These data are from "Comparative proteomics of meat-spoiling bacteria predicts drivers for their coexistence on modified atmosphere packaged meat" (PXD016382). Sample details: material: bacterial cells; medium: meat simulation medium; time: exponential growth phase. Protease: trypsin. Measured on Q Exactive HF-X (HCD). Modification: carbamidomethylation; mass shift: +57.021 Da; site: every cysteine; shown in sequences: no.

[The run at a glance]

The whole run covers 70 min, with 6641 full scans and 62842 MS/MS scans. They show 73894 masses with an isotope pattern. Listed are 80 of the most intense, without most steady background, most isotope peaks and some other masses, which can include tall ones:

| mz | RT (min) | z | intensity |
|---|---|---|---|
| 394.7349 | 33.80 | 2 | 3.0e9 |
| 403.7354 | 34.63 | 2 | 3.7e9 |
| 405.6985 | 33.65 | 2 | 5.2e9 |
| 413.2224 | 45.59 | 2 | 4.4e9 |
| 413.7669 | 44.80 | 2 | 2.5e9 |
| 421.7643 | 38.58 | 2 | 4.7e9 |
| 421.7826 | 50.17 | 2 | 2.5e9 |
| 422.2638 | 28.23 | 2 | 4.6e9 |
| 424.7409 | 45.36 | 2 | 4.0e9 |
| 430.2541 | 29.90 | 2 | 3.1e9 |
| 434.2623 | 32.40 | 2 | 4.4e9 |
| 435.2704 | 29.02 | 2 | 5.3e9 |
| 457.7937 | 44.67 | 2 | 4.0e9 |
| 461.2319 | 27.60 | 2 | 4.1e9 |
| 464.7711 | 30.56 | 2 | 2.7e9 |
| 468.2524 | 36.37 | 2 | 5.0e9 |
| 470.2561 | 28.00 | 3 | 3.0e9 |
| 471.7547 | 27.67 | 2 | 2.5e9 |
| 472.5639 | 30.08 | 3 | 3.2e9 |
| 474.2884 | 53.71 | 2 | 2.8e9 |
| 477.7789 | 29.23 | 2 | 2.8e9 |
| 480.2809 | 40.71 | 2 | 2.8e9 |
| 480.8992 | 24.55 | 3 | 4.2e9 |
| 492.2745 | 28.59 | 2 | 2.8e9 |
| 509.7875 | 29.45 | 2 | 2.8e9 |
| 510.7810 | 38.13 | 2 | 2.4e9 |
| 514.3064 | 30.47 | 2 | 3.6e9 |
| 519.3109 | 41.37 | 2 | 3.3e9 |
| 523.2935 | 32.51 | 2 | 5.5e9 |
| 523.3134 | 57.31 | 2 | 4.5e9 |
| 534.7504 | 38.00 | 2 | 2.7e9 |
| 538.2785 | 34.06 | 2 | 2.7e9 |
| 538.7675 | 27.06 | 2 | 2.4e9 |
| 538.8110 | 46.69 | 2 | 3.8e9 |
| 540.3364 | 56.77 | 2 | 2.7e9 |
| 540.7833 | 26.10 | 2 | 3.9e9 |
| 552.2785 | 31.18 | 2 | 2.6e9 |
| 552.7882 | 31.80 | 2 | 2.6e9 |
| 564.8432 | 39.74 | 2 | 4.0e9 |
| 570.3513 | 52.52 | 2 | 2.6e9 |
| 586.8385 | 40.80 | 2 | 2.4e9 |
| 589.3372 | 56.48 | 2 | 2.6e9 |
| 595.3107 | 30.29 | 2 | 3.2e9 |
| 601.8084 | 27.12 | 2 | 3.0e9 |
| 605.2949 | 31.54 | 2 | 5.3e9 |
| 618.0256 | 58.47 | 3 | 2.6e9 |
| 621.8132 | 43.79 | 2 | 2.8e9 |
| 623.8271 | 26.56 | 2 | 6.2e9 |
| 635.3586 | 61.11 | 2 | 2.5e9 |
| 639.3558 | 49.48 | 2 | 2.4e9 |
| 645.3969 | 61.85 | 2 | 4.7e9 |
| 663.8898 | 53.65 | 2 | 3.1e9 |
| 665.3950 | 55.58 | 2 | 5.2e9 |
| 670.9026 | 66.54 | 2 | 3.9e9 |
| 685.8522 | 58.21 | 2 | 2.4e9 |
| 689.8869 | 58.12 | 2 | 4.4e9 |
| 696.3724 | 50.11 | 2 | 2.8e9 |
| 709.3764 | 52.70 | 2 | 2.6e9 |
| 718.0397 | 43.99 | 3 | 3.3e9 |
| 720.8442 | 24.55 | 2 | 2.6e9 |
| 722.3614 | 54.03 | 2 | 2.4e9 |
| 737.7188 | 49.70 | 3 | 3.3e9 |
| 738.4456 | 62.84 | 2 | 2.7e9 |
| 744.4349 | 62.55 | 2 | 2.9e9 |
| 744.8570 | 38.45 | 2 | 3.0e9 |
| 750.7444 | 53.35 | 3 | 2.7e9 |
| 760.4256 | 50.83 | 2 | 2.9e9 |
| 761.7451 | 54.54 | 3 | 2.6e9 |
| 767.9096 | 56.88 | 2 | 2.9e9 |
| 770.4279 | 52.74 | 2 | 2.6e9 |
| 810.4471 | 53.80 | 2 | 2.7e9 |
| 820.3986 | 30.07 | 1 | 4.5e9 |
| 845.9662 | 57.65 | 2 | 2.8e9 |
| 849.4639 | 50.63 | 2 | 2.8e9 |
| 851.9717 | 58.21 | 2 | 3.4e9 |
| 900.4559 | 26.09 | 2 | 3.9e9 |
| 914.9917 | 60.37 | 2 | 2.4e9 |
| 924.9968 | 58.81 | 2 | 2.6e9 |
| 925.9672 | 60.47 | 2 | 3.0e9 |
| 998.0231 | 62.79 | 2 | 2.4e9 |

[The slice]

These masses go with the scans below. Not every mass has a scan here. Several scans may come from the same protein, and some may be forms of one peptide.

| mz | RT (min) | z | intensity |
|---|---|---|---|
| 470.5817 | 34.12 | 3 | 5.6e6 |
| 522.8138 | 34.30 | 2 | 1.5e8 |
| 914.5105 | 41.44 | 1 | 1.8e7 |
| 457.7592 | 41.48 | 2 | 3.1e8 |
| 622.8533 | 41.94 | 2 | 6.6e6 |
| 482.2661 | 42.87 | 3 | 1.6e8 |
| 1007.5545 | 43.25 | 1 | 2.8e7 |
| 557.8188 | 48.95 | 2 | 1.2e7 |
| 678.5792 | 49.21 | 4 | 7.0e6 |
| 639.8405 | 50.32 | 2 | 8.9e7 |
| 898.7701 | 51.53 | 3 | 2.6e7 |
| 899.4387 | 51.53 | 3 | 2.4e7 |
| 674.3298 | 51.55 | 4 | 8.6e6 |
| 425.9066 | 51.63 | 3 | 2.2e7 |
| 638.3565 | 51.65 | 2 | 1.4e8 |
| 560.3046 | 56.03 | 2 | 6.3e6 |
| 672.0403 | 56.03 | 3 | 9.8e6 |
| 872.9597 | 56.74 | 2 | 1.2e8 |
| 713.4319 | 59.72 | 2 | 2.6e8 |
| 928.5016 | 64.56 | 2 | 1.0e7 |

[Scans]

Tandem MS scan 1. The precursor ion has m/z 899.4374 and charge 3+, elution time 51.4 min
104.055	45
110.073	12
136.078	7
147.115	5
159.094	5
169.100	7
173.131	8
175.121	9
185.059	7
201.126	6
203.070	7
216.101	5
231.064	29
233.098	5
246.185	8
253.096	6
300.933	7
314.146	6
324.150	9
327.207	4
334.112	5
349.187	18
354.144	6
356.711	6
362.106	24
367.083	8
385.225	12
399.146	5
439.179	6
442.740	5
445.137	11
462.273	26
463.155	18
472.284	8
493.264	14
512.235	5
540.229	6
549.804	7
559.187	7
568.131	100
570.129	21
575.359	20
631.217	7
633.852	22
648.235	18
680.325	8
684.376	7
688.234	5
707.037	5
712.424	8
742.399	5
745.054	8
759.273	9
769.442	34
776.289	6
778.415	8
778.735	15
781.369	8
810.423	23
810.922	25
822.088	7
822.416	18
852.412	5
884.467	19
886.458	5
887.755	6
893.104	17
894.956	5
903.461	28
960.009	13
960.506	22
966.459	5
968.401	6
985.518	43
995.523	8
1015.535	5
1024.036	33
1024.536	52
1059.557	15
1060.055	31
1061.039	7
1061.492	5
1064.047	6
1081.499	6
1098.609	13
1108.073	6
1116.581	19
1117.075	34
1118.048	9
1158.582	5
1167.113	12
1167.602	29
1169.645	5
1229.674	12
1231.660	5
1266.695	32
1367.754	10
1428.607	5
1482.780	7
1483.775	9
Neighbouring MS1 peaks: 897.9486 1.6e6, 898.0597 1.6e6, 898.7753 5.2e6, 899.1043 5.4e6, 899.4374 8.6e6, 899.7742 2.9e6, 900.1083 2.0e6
Sequence: DDMTNAGAIWHDTPAITDGHIISSR with an M+2 precursor, 99%
From: Type 1 glutamine amidotransferase domain-containing protein (RAK27_04415, A0AAW9JMS3)
Assignments:
y1	175.121
y3	349.187
y4	462.273
y5	575.359
y6	712.424
y6^2	356.711
y7	769.442
y7^2	385.225
y8	884.467
y8^2	442.740
y9	985.518
y9^2	493.264
y10	1098.609
y10^2	549.804
y11	1169.645
y12	1266.695
y12^2	633.852
y13	1367.754
y13^2	684.376
y14	1482.780
y15^2	810.423
y16^2	903.461
y17^2	960.009
y18^2	995.523
y19^2	1024.036
y20^2	1059.557
y21^2	1116.581
y22^2	1167.113
y23^3	822.088
b2	231.064
b3	362.106
b4	463.155
b6	648.235
b13	1428.607
y16-NH3^2	894.956
y21-NH3^2	1108.073
y22-NH3^2	1158.582
b5-H2O	559.187
b6-NH3	631.217
b7-NH3	688.234
b8-NH3	759.273
a2	203.070
a3	334.112
precursor-NH3^3	893.104
internal PA	169.100
internal IS-CO	173.131
internal IS	201.126
internal TN	216.101
internal MT	233.098
internal HD	253.096
internal WH	324.150
internal HDT	354.144
internal WHD	439.179
internal WHDT	540.229
M immonium	104.055
H immonium	110.073
W immonium	159.094
y15^2 13C	810.922
y23^3 13C	822.416
y17^2 13C	960.506
y19^2 13C	1024.536
y20^2 13C	1060.055
y21^2 13C	1117.075
y14 13C	1483.775

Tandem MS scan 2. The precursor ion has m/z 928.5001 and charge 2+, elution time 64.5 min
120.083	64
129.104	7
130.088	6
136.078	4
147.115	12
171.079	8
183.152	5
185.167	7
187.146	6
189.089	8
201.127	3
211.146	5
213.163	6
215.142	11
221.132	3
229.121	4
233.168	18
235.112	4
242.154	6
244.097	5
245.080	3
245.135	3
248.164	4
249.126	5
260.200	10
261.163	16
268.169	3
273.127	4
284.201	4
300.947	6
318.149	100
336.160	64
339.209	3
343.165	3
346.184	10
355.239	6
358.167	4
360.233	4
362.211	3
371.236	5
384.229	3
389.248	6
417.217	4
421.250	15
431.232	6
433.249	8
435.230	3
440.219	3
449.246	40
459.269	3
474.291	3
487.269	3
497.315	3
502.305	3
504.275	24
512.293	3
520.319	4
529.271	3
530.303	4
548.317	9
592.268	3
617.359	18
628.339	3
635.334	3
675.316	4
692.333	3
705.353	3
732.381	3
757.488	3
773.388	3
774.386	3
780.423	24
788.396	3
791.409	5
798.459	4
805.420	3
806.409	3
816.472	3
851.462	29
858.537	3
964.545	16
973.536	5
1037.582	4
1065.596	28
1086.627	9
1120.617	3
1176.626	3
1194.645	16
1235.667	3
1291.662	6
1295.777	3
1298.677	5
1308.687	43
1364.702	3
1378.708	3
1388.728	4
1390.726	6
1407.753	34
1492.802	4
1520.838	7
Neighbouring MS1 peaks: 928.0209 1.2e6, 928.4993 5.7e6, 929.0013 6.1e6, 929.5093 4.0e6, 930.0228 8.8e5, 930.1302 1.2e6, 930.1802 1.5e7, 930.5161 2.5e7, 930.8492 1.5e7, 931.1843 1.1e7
Sequence: STFIVNETLAYIDEIK, 99%
From: Phage protein (RAK27_16605, A0AAW9K6C5)
Assignments:
y1	147.115
y2	260.200
y3	389.248
y4	504.275
y5	617.359
y6	780.423
y7	851.462
y8	964.545
y9	1065.596
y10	1194.645
y11	1308.687
y12	1407.753
y13	1520.838
b2	189.089
b3	336.160
b4	449.246
b5	548.317
b7	791.409
y1-H2O	129.104
y1-NH3	130.088
y3-H2O	371.236
y10-H2O	1176.626
y11-NH3	1291.662
y12-NH3	1390.726
b2-H2O	171.079
b3-H2O	318.149
b4-H2O	431.232
b5-H2O	530.303
b7-H2O	773.388
a4	421.250
a5	520.319
internal IV-CO	185.167
internal TL-CO	187.146
internal ID-CO	201.127
internal IV	213.163
internal TL	215.142
internal TF-CO	221.132
internal ID	229.121
internal FI-CO	233.168
internal AY	235.112
internal NE	244.097
internal DE	245.080
internal TF	249.126
internal FI	261.163
internal VNE	343.165
internal IDE	358.167
internal FIV	360.233
internal TFI	362.211
F immonium	120.083
Y immonium	136.078

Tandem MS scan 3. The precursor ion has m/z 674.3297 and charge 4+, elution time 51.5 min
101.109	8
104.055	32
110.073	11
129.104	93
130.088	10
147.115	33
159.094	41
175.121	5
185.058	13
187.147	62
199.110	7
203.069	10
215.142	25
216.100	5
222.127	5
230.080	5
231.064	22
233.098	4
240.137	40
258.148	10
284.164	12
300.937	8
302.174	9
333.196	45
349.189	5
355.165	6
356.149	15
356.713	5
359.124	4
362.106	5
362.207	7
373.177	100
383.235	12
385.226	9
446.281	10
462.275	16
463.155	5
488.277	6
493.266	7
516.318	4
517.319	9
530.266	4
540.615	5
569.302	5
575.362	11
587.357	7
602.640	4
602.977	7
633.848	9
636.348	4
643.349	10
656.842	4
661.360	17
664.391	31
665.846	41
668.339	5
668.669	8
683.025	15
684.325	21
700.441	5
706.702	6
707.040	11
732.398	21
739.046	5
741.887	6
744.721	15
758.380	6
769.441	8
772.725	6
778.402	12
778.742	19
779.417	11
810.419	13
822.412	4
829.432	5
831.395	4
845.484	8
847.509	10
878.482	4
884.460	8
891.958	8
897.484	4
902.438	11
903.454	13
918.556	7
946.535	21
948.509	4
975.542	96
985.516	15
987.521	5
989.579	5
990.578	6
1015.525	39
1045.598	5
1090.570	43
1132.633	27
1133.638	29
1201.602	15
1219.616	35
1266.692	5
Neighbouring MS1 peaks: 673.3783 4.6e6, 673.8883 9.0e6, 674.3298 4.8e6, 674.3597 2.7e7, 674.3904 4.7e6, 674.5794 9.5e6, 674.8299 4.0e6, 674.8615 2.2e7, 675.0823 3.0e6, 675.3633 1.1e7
Sequence: DDMTNAGAIWHDTPAITDGHIISSR, 99%
From: Type 1 glutamine amidotransferase domain-containing protein (RAK27_04415, A0AAW9JMS3)
Assignments:
y1	175.121
y3	349.189
y4	462.275
y5	575.362
y6^2	356.713
y7	769.441
y7^2	385.226
y8	884.460
y9	985.516
y9^2	493.266
y12	1266.692
y12^2	633.848
y14^2	741.887
y15^2	810.419
y15^3	540.615
y16^2	903.454
y16^3	602.640
y19^3	683.025
y20^3	706.702
y21^3	744.721
y22^3	778.402
b2	231.064
b3	362.106
b4	463.155
y19-NH3^2	1015.525
a2	203.069
internal TPAI	383.235
M immonium	104.055
H immonium	110.073
W immonium	159.094
y16^3 13C	602.977
y20^3 13C	707.040
y22^3 13C	778.742
Likely co-fragmented peptide: TISVTLAGIEGSAK (2+, m/z 673.89): y1 147.115, b2 215.142, b3 302.174, y4 362.207, y7 661.360, y8 732.398, y9 845.484, y10 946.535, y11 1045.598, y12 1132.633

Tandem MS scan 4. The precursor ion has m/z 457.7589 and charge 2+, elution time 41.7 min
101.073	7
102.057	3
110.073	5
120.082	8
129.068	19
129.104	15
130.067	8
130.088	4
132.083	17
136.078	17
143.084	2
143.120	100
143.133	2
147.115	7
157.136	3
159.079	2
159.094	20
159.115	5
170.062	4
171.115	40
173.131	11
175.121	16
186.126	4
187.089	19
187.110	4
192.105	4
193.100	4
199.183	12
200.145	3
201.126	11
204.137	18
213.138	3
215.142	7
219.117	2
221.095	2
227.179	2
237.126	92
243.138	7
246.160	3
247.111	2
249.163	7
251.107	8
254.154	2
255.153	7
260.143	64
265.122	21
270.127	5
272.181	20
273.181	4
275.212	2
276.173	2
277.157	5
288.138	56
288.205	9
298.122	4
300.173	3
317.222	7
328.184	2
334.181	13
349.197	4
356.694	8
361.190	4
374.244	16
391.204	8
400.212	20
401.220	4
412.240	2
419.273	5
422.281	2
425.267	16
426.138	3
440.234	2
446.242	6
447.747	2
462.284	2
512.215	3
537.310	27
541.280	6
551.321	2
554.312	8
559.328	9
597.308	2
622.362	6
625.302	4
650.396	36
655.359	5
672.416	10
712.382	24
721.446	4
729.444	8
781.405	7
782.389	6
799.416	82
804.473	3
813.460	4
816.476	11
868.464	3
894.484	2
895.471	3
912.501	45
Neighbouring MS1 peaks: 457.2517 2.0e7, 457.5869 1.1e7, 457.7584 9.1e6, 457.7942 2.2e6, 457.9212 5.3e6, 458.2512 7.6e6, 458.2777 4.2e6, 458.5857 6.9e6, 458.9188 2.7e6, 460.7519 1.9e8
Sequence: TYIYGIGK, 99%
From: Small ribosomal subunit protein uS13 (rpsM, A0AAW9K3X6)
Assignments:
y1	147.115
y2	204.137
y3	317.222
y4	374.244
y5	537.310
y6	650.396
y7	813.460
b2	265.122
y1-H2O	129.104
y1-NH3	130.088
y2-H2O	186.126
y2-NH3	187.110
b2-H2O	247.111
a2	237.126
internal IYG	334.181
internal YGIG	391.204
Y immonium	136.078

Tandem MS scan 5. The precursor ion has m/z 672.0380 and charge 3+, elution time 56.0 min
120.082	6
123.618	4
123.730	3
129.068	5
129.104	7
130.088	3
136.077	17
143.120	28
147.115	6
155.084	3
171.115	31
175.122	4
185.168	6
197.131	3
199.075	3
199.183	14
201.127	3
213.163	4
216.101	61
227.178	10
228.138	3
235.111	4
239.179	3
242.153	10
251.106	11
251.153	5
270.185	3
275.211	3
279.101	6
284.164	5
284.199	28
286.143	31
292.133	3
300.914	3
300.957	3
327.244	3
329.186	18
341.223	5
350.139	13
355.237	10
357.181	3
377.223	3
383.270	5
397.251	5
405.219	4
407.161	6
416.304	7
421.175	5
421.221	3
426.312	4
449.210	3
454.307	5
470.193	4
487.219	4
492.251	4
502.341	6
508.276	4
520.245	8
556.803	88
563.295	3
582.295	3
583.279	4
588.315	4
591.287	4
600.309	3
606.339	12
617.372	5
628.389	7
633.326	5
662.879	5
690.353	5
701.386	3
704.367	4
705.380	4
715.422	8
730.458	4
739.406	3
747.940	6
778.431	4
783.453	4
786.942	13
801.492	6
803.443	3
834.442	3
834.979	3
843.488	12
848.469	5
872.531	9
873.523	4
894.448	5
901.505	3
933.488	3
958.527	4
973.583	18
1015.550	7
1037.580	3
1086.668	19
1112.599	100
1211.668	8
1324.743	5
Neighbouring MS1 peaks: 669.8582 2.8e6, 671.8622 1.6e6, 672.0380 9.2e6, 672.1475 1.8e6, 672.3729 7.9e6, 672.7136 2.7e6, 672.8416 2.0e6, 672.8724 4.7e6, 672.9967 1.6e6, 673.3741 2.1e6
Sequence: VADYAGILVPGGWSPDKLR, 99%
From: Type 1 glutamine amidotransferase domain-containing protein (RAK27_04415, A0AAW9JMS3)
Assignments:
y1	175.122
y3	416.304
y5	628.389
y6	715.422
y7	901.505
y8	958.527
y9	1015.550
y9^2	508.276
y10	1112.599
y10^2	556.803
y11	1211.668
y11^2	606.339
y12	1324.743
y12^2	662.879
y14^2	747.940
y15^2	783.453
b2	171.115
b3	286.143
b4	449.210
b5	520.245
b7	690.353
b8	803.443
a2	143.120
a5	492.251
internal AG	129.068
internal PG	155.084
internal LV-CO	185.168
internal VP	197.131
internal IL-CO	199.183
internal LV	213.163
internal IL	227.178
internal YA	235.111
internal AGI	242.153
internal DY-CO	251.106
internal DY	279.101
internal GIL	284.199
internal YAG	292.133
internal ADY	350.139
internal AGIL	355.237
internal GILV	383.270
internal YAGI	405.219
internal DYAG	407.161
internal ADYA	421.175
Y immonium	136.077
Likely co-fragmented peptide: GLVAAVEAADAMVK (2+, m/z 672.87): y1 147.115, b3 270.185, b4 341.223, y5 563.295, y9 933.488

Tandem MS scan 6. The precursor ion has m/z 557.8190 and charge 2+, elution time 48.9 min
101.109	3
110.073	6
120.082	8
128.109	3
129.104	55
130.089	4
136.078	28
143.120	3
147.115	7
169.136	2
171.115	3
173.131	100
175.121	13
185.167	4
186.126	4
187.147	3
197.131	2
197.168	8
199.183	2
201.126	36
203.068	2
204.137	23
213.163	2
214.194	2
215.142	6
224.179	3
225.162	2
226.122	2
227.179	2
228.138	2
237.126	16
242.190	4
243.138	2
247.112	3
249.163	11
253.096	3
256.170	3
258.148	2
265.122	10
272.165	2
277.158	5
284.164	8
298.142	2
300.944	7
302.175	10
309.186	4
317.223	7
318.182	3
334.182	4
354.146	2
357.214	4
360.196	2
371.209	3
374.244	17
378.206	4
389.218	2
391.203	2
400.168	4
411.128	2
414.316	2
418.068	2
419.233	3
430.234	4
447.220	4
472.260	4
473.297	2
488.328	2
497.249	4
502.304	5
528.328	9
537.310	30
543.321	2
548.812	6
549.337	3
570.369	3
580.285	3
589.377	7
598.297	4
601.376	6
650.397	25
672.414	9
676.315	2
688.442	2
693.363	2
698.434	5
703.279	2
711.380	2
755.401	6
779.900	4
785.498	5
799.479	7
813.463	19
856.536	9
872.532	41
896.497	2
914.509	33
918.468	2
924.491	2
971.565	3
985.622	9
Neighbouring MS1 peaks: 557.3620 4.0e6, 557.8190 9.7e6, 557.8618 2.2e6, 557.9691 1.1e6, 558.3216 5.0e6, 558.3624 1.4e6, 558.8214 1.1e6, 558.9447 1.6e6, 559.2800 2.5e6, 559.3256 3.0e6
Relative to scan 4, the neutral mass is about 200.12 Da heavier. The peaks in common include scan 4's y1, y2, y3, y4, y5, y6 and y7.
Sequence: SLTYIYGIGK, 99%
From: Small ribosomal subunit protein uS13 (rpsM, A0AAW9K3X6)
Assignments:
y1	147.115
y2	204.137
y3	317.223
y4	374.244
y5	537.310
y6	650.397
y7	813.463
y8	914.509
b2	201.126
b3	302.175
y1-H2O	129.104
y1-NH3	130.089
y2-H2O	186.126
y4-NH3	357.214
y8-H2O	896.497
b3-H2O	284.164
a2	173.131
precursor-H2O^2	548.812
internal GI-CO	143.120
internal GI	171.115
internal LT-CO	187.147
internal LT-H2O	197.131
internal LT	215.142
internal GIG	228.138
internal TY-CO	237.126
internal TY-H2O	247.112
internal YI-CO	249.163
internal TY	265.122
internal YI	277.158
internal IYG	334.182
internal LTY-H2O	360.196
internal LTY	378.206
internal YGIG	391.203
internal YIYG	497.249
K immonium	101.109
Y immonium	136.078

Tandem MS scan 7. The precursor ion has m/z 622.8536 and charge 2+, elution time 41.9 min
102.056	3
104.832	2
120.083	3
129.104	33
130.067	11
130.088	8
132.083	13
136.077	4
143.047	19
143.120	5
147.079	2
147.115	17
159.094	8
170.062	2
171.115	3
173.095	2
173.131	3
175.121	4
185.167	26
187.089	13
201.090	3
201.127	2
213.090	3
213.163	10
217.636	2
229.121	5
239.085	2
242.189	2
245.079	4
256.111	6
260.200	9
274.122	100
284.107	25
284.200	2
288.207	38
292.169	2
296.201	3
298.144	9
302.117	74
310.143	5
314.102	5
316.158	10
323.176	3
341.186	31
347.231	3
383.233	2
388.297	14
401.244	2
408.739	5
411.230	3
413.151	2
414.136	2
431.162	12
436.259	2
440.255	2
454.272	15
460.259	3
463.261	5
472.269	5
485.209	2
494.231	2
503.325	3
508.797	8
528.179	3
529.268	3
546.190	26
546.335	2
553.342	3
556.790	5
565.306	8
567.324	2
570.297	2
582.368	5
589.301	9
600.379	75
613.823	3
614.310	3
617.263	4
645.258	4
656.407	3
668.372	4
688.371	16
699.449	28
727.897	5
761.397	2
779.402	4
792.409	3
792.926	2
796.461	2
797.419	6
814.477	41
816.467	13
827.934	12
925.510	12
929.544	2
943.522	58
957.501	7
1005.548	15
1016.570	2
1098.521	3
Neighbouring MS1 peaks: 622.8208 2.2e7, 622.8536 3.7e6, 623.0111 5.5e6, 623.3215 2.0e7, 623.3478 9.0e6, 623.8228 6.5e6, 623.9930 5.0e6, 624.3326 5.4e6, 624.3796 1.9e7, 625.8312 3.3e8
Sequence: IDSLKVEGDLR, 45%; IDSIKVEGDLR, 45%
From: Small ribosomal subunit protein uS13 (rpsM, A0AAW9K3X6)
Assignments, taking the likeliest candidate:
y1	175.121
y2	288.207
y4	460.259
y5	589.301
y6	688.371
y7	816.467
y7^2	408.739
y8	929.544
y9^2	508.797
b2	229.121
b3	316.158
b6	656.407
b9	957.501
b3-H2O	298.144
b4-H2O	411.230
a2	201.127
E immonium	102.056

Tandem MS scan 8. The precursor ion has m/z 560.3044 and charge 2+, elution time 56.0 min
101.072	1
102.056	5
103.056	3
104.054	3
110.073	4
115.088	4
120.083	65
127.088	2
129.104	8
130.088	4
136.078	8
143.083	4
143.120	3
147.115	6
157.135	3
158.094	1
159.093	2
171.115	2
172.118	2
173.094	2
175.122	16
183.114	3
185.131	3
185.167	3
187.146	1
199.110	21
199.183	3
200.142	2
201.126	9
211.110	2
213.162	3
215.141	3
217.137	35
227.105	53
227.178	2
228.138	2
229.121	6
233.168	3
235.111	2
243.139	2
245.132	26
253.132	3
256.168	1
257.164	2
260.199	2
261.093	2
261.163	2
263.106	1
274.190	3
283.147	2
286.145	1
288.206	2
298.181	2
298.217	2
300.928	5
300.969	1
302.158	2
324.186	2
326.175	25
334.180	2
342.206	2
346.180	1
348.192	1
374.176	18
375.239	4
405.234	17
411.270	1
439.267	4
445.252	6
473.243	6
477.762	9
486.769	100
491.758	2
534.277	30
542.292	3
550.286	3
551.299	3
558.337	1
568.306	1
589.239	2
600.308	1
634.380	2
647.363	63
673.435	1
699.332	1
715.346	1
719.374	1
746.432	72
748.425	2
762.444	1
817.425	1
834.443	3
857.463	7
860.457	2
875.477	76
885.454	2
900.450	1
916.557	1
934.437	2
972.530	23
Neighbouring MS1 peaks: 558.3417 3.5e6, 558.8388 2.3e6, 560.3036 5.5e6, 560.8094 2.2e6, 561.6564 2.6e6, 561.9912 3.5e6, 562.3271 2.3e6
Sequence: FPEVLEMVR, 99%
From: Type 1 glutamine amidotransferase domain-containing protein (RAK27_04415, A0AAW9JMS3)
Assignments:
y1	175.122
y2	274.190
y3	405.234
y4	534.277
y5	647.363
y5^2	324.186
y6	746.432
y7	875.477
y8	972.530
y8^2	486.769
b2	245.132
b3	374.176
b4	473.243
y1-NH3	158.094
y2-NH3	257.164
y7-H2O	857.463
y8-H2O^2	477.762
a2	217.137
a3	346.180
a4	445.252
precursor-H2O^2	551.299
internal VL-CO	185.167
internal PE-CO	199.110
internal EV-CO	201.126
internal EV-H2O	211.110
internal VL	213.162
internal LE-CO	215.141
internal PE	227.105
internal EV	229.121
internal LE	243.139
internal EM	261.093
internal PEV	326.175
internal EVL	342.206
internal PEVLE	568.306
E immonium	102.056
M immonium	104.054
F immonium	120.083

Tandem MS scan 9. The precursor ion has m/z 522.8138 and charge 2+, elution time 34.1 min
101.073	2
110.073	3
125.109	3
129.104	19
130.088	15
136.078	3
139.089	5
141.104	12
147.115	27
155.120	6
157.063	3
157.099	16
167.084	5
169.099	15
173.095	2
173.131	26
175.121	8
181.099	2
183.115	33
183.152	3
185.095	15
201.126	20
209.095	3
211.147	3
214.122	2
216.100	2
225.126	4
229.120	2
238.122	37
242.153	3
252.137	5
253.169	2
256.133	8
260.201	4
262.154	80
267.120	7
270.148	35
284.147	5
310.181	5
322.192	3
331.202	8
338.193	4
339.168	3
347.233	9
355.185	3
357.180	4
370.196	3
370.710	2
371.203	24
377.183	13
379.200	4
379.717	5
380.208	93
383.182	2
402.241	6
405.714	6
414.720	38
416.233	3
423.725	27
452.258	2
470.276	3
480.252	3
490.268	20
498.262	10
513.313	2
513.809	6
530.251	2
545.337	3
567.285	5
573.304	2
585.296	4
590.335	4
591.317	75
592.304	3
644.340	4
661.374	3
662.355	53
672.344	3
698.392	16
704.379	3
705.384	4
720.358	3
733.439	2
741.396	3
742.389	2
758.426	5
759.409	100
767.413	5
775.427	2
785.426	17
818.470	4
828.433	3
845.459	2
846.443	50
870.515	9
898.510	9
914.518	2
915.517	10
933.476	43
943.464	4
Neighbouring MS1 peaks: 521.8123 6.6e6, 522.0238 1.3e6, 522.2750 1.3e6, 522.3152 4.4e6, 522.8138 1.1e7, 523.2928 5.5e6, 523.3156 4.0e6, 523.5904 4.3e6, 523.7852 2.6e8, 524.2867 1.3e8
Sequence: IRAEIDSIK, 60%; IRAEIDSLK, 30%
From: Small ribosomal subunit protein uS13 (rpsM, A0AAW9K3X6)
Assignments, taking the likeliest candidate:
y1	147.115
y2	260.201
y3	347.233
y7	775.427
b4	470.276
b6	698.392
b7	785.426
b8	898.510
y1-H2O	129.104
y1-NH3	130.088
b2-NH3	253.169
b7-H2O	767.413
a8	870.515
precursor-H2O^2	513.809
Likely co-fragmented peptide: LSSPATLNSR (2+, m/z 523.29): y1 175.121, b2 201.126, y2 262.154, y5 590.335, y6 661.374, y7 758.426, y8 845.459

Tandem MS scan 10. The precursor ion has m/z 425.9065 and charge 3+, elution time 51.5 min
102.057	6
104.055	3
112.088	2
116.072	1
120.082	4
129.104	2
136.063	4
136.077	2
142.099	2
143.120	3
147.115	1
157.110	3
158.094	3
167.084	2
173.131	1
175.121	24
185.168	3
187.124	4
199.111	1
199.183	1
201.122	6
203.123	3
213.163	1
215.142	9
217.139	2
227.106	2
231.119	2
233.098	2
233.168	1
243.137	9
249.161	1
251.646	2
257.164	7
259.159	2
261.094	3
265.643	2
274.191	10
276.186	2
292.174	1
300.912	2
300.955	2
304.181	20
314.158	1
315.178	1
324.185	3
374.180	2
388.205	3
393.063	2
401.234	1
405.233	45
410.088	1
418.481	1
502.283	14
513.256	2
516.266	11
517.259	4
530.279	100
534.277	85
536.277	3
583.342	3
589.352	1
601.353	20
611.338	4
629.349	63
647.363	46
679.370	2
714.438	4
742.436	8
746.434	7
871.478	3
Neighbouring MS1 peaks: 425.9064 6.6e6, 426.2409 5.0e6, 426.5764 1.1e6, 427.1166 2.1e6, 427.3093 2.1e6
Compared with scan 8, the neutral mass is about 156.10 Da heavier. The peaks in common include that scan's y1, y2, y3, y4, y5, y5^2 and y6. Moved by the same mass: that scan's b2 to 401.234 (b3 here), b3 to 530.279 (b4 here), b4 to 629.349 (b5 here).
Sequence: RFPEVLEMVR, 99%
From: Type 1 glutamine amidotransferase domain-containing protein (RAK27_04415, A0AAW9JMS3)
Assignments:
y1	175.121
y2	274.191
y3	405.233
y3^2	203.123
y4	534.277
y5	647.363
y5^2	324.185
y6	746.434
b2	304.181
b3	401.234
b3^2	201.122
b4	530.279
b4^2	265.643
b5	629.349
b5^2	315.178
b6	742.436
b7	871.478
y1-H2O	157.110
y1-NH3	158.094
y2-NH3	257.164
y3-NH3	388.205
y4-H2O	516.266
b4-NH3	513.256
b5-H2O	611.338
a2	276.186
a4	502.283
a5	601.353
a6	714.438
internal VL-CO	185.168
internal PE-CO	199.111
internal VL	213.163
internal LE-CO	215.142
internal PE	227.106
internal MV	231.119
internal EM-CO	233.098
internal LE	243.137
internal EM	261.094
internal LEM	374.180
E immonium	102.057
M immonium	104.055
R-NH3 immonium	112.088
F immonium	120.082

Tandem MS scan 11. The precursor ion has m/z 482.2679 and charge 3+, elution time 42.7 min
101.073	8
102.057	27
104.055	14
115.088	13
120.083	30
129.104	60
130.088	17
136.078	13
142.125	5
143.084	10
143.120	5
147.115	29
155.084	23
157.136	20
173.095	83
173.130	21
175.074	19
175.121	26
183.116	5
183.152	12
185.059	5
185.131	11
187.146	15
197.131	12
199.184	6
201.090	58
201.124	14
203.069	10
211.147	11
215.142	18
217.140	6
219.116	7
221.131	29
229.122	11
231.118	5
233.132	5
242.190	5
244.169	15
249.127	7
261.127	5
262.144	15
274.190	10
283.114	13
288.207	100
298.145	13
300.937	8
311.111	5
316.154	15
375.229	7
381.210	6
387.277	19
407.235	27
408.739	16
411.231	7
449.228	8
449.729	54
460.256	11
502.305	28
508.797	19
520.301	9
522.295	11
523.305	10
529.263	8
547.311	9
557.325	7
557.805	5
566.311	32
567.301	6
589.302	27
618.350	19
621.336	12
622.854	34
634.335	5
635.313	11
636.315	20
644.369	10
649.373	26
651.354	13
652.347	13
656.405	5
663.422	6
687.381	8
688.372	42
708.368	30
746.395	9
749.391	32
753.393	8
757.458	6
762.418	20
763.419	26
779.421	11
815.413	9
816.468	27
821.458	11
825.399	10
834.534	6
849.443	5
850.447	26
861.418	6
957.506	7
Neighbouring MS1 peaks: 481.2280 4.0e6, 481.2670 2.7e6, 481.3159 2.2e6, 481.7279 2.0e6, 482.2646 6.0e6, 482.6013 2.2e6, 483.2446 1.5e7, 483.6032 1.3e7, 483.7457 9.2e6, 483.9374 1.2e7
Sequence: AEIDSIKVEGDLR, 65%; AEIDSLKVEGDLR, 30%
From: Small ribosomal subunit protein uS13 (rpsM, A0AAW9K3X6)
Assignments, taking the likeliest candidate:
y1	175.121
y2	288.207
y4	460.256
y5	589.302
y6	688.372
y7	816.468
y7^2	408.739
y9^2	508.797
y10^2	566.311
y11^2	622.854
y12^2	687.381
b2	201.090
a2	173.095
internal IDS-H2O	298.145
internal IDS	316.154
E immonium	102.057
Likely co-fragmented peptide: DSNFDIVR (2+, m/z 483.25): b2 203.069, y2 274.190, y3 387.277, y4 502.305, y5 649.373, y6 763.419

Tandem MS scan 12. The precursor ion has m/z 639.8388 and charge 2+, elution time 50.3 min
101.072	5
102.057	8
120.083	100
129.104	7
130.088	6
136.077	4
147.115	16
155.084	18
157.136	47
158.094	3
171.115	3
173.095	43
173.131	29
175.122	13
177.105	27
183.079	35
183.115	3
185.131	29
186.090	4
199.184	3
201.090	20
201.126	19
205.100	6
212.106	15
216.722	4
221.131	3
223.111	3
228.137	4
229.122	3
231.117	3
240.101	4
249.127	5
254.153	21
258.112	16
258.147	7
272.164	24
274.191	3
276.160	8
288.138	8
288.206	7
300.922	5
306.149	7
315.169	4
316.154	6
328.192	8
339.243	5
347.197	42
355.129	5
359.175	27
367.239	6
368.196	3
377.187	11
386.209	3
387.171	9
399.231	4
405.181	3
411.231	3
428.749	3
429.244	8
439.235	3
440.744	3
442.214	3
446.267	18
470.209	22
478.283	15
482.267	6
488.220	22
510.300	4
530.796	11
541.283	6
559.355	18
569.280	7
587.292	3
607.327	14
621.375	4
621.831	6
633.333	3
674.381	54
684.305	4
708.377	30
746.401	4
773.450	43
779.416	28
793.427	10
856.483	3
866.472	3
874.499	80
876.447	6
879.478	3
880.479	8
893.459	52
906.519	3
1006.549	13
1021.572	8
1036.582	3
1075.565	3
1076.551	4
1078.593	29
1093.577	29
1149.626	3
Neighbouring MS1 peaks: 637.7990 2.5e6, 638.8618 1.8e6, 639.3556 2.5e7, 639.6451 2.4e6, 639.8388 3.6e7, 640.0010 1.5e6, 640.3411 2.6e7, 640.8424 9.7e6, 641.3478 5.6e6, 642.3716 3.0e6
Sequence: EAGFTVDLVAEK, 99%
From: Type 1 glutamine amidotransferase domain-containing protein (RAK27_04415, A0AAW9JMS3)
Assignments:
y1	147.115
y2	276.160
y3	347.197
y4	446.267
y5	559.355
y6	674.381
y7	773.450
y8	874.499
y9	1021.572
y10	1078.593
y11	1149.626
b2	201.090
b3	258.112
b4	405.181
y1-H2O	129.104
y1-NH3	130.088
y2-H2O	258.147
y4-NH3	429.244
y8-H2O	856.483
y8-H2O^2	428.749
y10-H2O^2	530.796
b2-H2O	183.079
b3-H2O	240.101
b4-H2O	387.171
b5-H2O	488.220
b6-H2O	587.292
a1	102.057
a2	173.095
a4	377.187
internal VA	171.115
internal TV-CO	173.131
internal GF-CO	177.105
internal TV-H2O	183.115
internal TV	201.126
internal GF	205.100
internal FT-CO	221.131
internal DL	229.122
internal FT-H2O	231.117
internal FT	249.127
internal GFT-H2O	288.138
internal GFT	306.149
internal TVD	316.154
internal VDL	328.192
internal DLVA	399.231
F immonium	120.083
Likely co-fragmented peptide: ALSLNATEGFVR (2+, m/z 639.35): y1 175.122, b2 185.131, b3 272.164, y2 274.191, y4 478.283, y5 607.327, y6 708.377, y7 779.416, y8 893.459, y9 1006.549, y10 1093.577

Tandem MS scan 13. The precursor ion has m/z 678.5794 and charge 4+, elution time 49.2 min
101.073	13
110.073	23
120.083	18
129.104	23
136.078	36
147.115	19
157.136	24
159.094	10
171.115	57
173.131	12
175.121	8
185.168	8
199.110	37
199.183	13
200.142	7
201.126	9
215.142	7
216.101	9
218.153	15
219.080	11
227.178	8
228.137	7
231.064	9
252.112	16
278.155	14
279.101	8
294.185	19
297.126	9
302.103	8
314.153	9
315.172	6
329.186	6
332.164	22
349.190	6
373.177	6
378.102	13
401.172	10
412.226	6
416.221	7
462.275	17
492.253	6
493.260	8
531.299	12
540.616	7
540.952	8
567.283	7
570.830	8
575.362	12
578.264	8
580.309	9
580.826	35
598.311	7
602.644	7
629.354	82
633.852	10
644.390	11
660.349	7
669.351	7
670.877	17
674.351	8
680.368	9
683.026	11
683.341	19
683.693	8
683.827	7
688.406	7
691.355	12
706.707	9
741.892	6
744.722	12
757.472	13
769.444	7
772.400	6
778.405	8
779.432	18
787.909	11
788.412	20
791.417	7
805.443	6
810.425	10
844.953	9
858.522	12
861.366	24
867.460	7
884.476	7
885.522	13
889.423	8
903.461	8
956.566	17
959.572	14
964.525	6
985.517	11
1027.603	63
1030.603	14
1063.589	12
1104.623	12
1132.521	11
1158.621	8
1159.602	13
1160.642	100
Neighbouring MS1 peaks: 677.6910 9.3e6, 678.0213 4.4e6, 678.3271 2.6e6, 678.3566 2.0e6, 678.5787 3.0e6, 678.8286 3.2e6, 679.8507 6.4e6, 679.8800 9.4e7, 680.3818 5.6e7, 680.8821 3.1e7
Sequence: DDM(+15.99)TNAGAIWHDTPAITDGHIISSR with an M+1 precursor, 95%
From: Type 1 glutamine amidotransferase domain-containing protein (RAK27_04415, A0AAW9JMS3)
Assignments:
y1	175.121
y3	349.190
y4	462.275
y5	575.362
y7	769.444
y8	884.476
y9	985.517
y9^2	493.260
y12^2	633.852
y14^2	741.892
y15^2	810.425
y15^3	540.616
y16^2	903.461
y16^3	602.644
y19^3	683.026
y20^3	706.707
y21^3	744.722
y22^3	778.405
b2	231.064
b3	378.102
y3-NH3	332.164
H immonium	110.073
W immonium	159.094
y15^3 13C	540.952

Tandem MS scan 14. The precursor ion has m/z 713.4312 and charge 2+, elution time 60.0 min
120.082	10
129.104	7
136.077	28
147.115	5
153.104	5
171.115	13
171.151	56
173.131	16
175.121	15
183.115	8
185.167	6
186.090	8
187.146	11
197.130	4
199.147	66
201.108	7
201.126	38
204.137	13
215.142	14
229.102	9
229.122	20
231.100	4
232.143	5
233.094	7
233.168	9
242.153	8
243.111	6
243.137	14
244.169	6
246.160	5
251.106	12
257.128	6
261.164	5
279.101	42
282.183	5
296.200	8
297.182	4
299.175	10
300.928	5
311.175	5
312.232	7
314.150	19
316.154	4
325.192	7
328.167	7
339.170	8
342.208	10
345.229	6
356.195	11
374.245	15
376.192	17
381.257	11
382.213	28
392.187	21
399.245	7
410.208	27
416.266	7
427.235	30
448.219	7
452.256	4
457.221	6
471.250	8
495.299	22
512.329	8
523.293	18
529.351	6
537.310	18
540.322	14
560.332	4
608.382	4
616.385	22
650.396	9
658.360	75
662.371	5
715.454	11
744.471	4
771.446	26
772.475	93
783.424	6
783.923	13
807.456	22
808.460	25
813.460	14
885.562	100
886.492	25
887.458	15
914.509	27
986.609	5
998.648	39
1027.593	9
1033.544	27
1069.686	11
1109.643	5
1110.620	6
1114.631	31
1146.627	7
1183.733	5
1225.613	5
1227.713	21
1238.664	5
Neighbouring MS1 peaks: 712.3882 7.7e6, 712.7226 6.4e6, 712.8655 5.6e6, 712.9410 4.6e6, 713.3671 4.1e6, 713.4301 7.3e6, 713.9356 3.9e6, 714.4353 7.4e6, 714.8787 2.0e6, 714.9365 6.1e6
Against scan 6, the neutral mass is about 311.22 Da heavier. Recurring here: scan 6's y1, y2, y4, y5, y6, y7 and y8.
Sequence: VVISLTYIYGIGK, 99%
From: Small ribosomal subunit protein uS13 (rpsM, A0AAW9K3X6)
Assignments:
y1	147.115
y2	204.137
y4	374.245
y5	537.310
y6	650.396
y7	813.460
y8	914.509
y9	1027.593
y10	1114.631
y11	1227.713
b2	199.147
b3	312.232
b10	1109.643
y1-H2O	129.104
b4-H2O	381.257
a2	171.151
Y immonium	136.077
Likely co-fragmented peptide: LGANAILGVSIAVAR (2+, m/z 712.94): b2 171.115, y1 175.121, b3 242.153, y2 246.160, y3 345.229, b4 356.195, y4 416.266, b5 427.235, y5 529.351, b6 540.322, y6 616.385, y7 715.454, y8 772.475, y9 885.562, y10 998.648, y11 1069.686, y12 1183.733

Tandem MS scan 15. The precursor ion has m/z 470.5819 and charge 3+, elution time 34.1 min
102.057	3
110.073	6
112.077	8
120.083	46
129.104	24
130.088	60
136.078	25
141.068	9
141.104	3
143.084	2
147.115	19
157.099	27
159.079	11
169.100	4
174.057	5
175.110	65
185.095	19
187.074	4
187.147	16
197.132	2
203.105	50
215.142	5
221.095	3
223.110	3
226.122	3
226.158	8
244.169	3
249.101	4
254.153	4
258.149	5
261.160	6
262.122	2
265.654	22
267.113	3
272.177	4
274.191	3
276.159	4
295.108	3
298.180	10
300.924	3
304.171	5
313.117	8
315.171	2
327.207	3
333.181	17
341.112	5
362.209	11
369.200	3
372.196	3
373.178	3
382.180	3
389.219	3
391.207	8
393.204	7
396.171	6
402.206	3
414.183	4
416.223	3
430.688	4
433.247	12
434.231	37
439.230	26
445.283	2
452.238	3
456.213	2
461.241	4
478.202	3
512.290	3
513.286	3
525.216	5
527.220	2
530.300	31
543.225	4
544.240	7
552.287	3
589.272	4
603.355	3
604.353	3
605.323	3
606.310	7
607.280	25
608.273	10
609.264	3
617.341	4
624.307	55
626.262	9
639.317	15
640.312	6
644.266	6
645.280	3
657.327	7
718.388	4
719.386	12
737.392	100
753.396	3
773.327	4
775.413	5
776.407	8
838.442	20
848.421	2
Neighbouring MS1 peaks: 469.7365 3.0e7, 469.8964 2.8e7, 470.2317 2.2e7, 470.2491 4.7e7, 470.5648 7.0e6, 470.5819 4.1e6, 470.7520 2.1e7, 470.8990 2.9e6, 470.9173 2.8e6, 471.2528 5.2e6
Sequence: DIWEKLYNEAK with an M+1 precursor, 45%
Assignments:
y1	147.115
y4	461.241
y5	624.307
y6	737.392
y6^2	369.200
y7^2	433.247
y1-H2O	129.104
y1-NH3	130.088
y5-NH3	607.280
y6-H2O	719.386
internal YNEA	478.202
E immonium	102.057
Y immonium	136.078

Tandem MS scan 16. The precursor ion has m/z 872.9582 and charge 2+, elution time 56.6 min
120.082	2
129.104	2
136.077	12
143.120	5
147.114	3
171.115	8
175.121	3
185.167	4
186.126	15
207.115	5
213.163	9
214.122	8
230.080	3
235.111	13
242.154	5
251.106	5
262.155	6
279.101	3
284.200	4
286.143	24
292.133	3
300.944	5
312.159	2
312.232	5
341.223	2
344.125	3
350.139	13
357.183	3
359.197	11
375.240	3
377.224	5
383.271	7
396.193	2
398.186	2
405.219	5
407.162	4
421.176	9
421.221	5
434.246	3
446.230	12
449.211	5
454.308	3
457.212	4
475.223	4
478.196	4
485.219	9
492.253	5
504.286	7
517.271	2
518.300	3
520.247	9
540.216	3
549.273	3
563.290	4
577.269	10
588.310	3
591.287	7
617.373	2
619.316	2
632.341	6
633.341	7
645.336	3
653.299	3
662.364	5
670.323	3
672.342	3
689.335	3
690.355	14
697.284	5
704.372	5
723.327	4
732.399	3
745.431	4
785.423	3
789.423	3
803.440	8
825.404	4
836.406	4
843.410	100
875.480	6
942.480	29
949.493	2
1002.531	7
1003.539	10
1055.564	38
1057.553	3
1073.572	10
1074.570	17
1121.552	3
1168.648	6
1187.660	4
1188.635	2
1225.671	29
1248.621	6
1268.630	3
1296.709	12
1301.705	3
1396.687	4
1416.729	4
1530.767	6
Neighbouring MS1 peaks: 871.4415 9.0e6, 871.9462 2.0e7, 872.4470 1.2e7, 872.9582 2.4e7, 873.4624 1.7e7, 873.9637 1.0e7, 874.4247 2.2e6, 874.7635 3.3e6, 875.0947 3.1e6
Relative to scan 5, the neutral mass is about 269.19 Da lighter. Shared peaks include that scan's b2, b3, b4, b5, b7 and b8. Moved by the same mass: that scan's y3 to 147.114 (y1 here), y5 to 359.197 (y3 here), y6 to 446.230 (y4 here), y8 to 689.335 (y6 here), y10 to 843.410 (y8 here).
Sequence: VADYAGILVPGGWSPDK, 99%
From: Type 1 glutamine amidotransferase domain-containing protein (RAK27_04415, A0AAW9JMS3)
Assignments:
y1	147.114
y3	359.197
y4	446.230
y6	689.335
y8	843.410
y9	942.480
y10	1055.564
y11	1168.648
y12	1225.671
y13	1296.709
b2	171.115
b3	286.143
b4	449.211
b5	520.247
b6	577.269
b7	690.355
b8	803.440
y1-H2O	129.104
y8-H2O	825.404
b7-H2O	672.342
b8-H2O	785.423
a2	143.120
a5	492.253
a6	549.273
internal LV-CO	185.167
internal YA-CO	207.115
internal LV	213.163
internal YA	235.111
internal AGI	242.154
internal DY-CO	251.106
internal DY	279.101
internal GIL	284.200
internal YAG	292.133
internal ADY	350.139
internal GILV	383.271
internal PGGW	398.186
internal YAGI	405.219
internal DYAG	407.162
internal ADYA	421.176
internal PGGWS	485.219
Y immonium	136.077
Likely co-fragmented peptide: NVNDNLAQEIQELSR (2+, m/z 871.95): y1 175.121, b2 214.122, y2 262.155, y3 375.240, y4 504.286, y5 632.341, b6 670.323, y6 745.431, y8 1002.531, y9 1073.572

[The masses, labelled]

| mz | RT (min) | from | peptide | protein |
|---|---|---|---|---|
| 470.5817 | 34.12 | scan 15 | DIWEKLYNEAK with an M+1 precursor (only a guess) | - |
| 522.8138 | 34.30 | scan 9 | IRAEIDSIK (I or L uncertain) | rpsM |
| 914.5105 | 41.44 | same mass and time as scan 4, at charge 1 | TYIYGIGK | rpsM |
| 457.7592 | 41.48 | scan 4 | TYIYGIGK | rpsM |
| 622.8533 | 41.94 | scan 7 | IDSLKVEGDLR (I or L uncertain) | rpsM |
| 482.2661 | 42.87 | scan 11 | AEIDSIKVEGDLR (I or L uncertain) | rpsM |
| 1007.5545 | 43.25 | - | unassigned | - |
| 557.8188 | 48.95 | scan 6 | SLTYIYGIGK | rpsM |
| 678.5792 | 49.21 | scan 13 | DDM(+15.99)TNAGAIWHDTPAITDGHIISSR with an M+1 precursor | Type 1 glutamine amidotransferase domain-containing protein (A0AAW9JMS3) |
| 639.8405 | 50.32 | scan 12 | EAGFTVDLVAEK | Type 1 glutamine amidotransferase domain-containing protein (A0AAW9JMS3) |
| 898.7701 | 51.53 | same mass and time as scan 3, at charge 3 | DDMTNAGAIWHDTPAITDGHIISSR | Type 1 glutamine amidotransferase domain-containing protein (A0AAW9JMS3) |
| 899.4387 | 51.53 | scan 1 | DDMTNAGAIWHDTPAITDGHIISSR with an M+2 precursor | Type 1 glutamine amidotransferase domain-containing protein (A0AAW9JMS3) |
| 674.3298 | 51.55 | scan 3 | DDMTNAGAIWHDTPAITDGHIISSR | Type 1 glutamine amidotransferase domain-containing protein (A0AAW9JMS3) |
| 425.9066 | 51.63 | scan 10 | RFPEVLEMVR | Type 1 glutamine amidotransferase domain-containing protein (A0AAW9JMS3) |
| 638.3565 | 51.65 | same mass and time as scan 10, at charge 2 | RFPEVLEMVR | Type 1 glutamine amidotransferase domain-containing protein (A0AAW9JMS3) |
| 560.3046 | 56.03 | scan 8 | FPEVLEMVR | Type 1 glutamine amidotransferase domain-containing protein (A0AAW9JMS3) |
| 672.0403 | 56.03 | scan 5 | VADYAGILVPGGWSPDKLR | Type 1 glutamine amidotransferase domain-containing protein (A0AAW9JMS3) |
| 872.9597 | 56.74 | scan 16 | VADYAGILVPGGWSPDK | Type 1 glutamine amidotransferase domain-containing protein (A0AAW9JMS3) |
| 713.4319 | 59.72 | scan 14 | VVISLTYIYGIGK | rpsM |
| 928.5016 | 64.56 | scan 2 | STFIVNETLAYIDEIK | Phage protein (A0AAW9K6C5) |

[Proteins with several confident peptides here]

- Scans 1, 3, 5, 8, 10, 12, 13 and 16: 6 peptides of Type 1 glutamine amidotransferase domain-containing protein (RAK27_04415, A0AAW9JMS3). These scans cover residues 30-41, 65-93 and 131-155 of its 173 residues.
- Scans 4, 6, 7, 9, 11 and 14: 6 peptides of Small ribosomal subunit protein uS13 (rpsM, A0AAW9K3X6). These scans cover residues 15-27 and 56-70 of its 121 residues.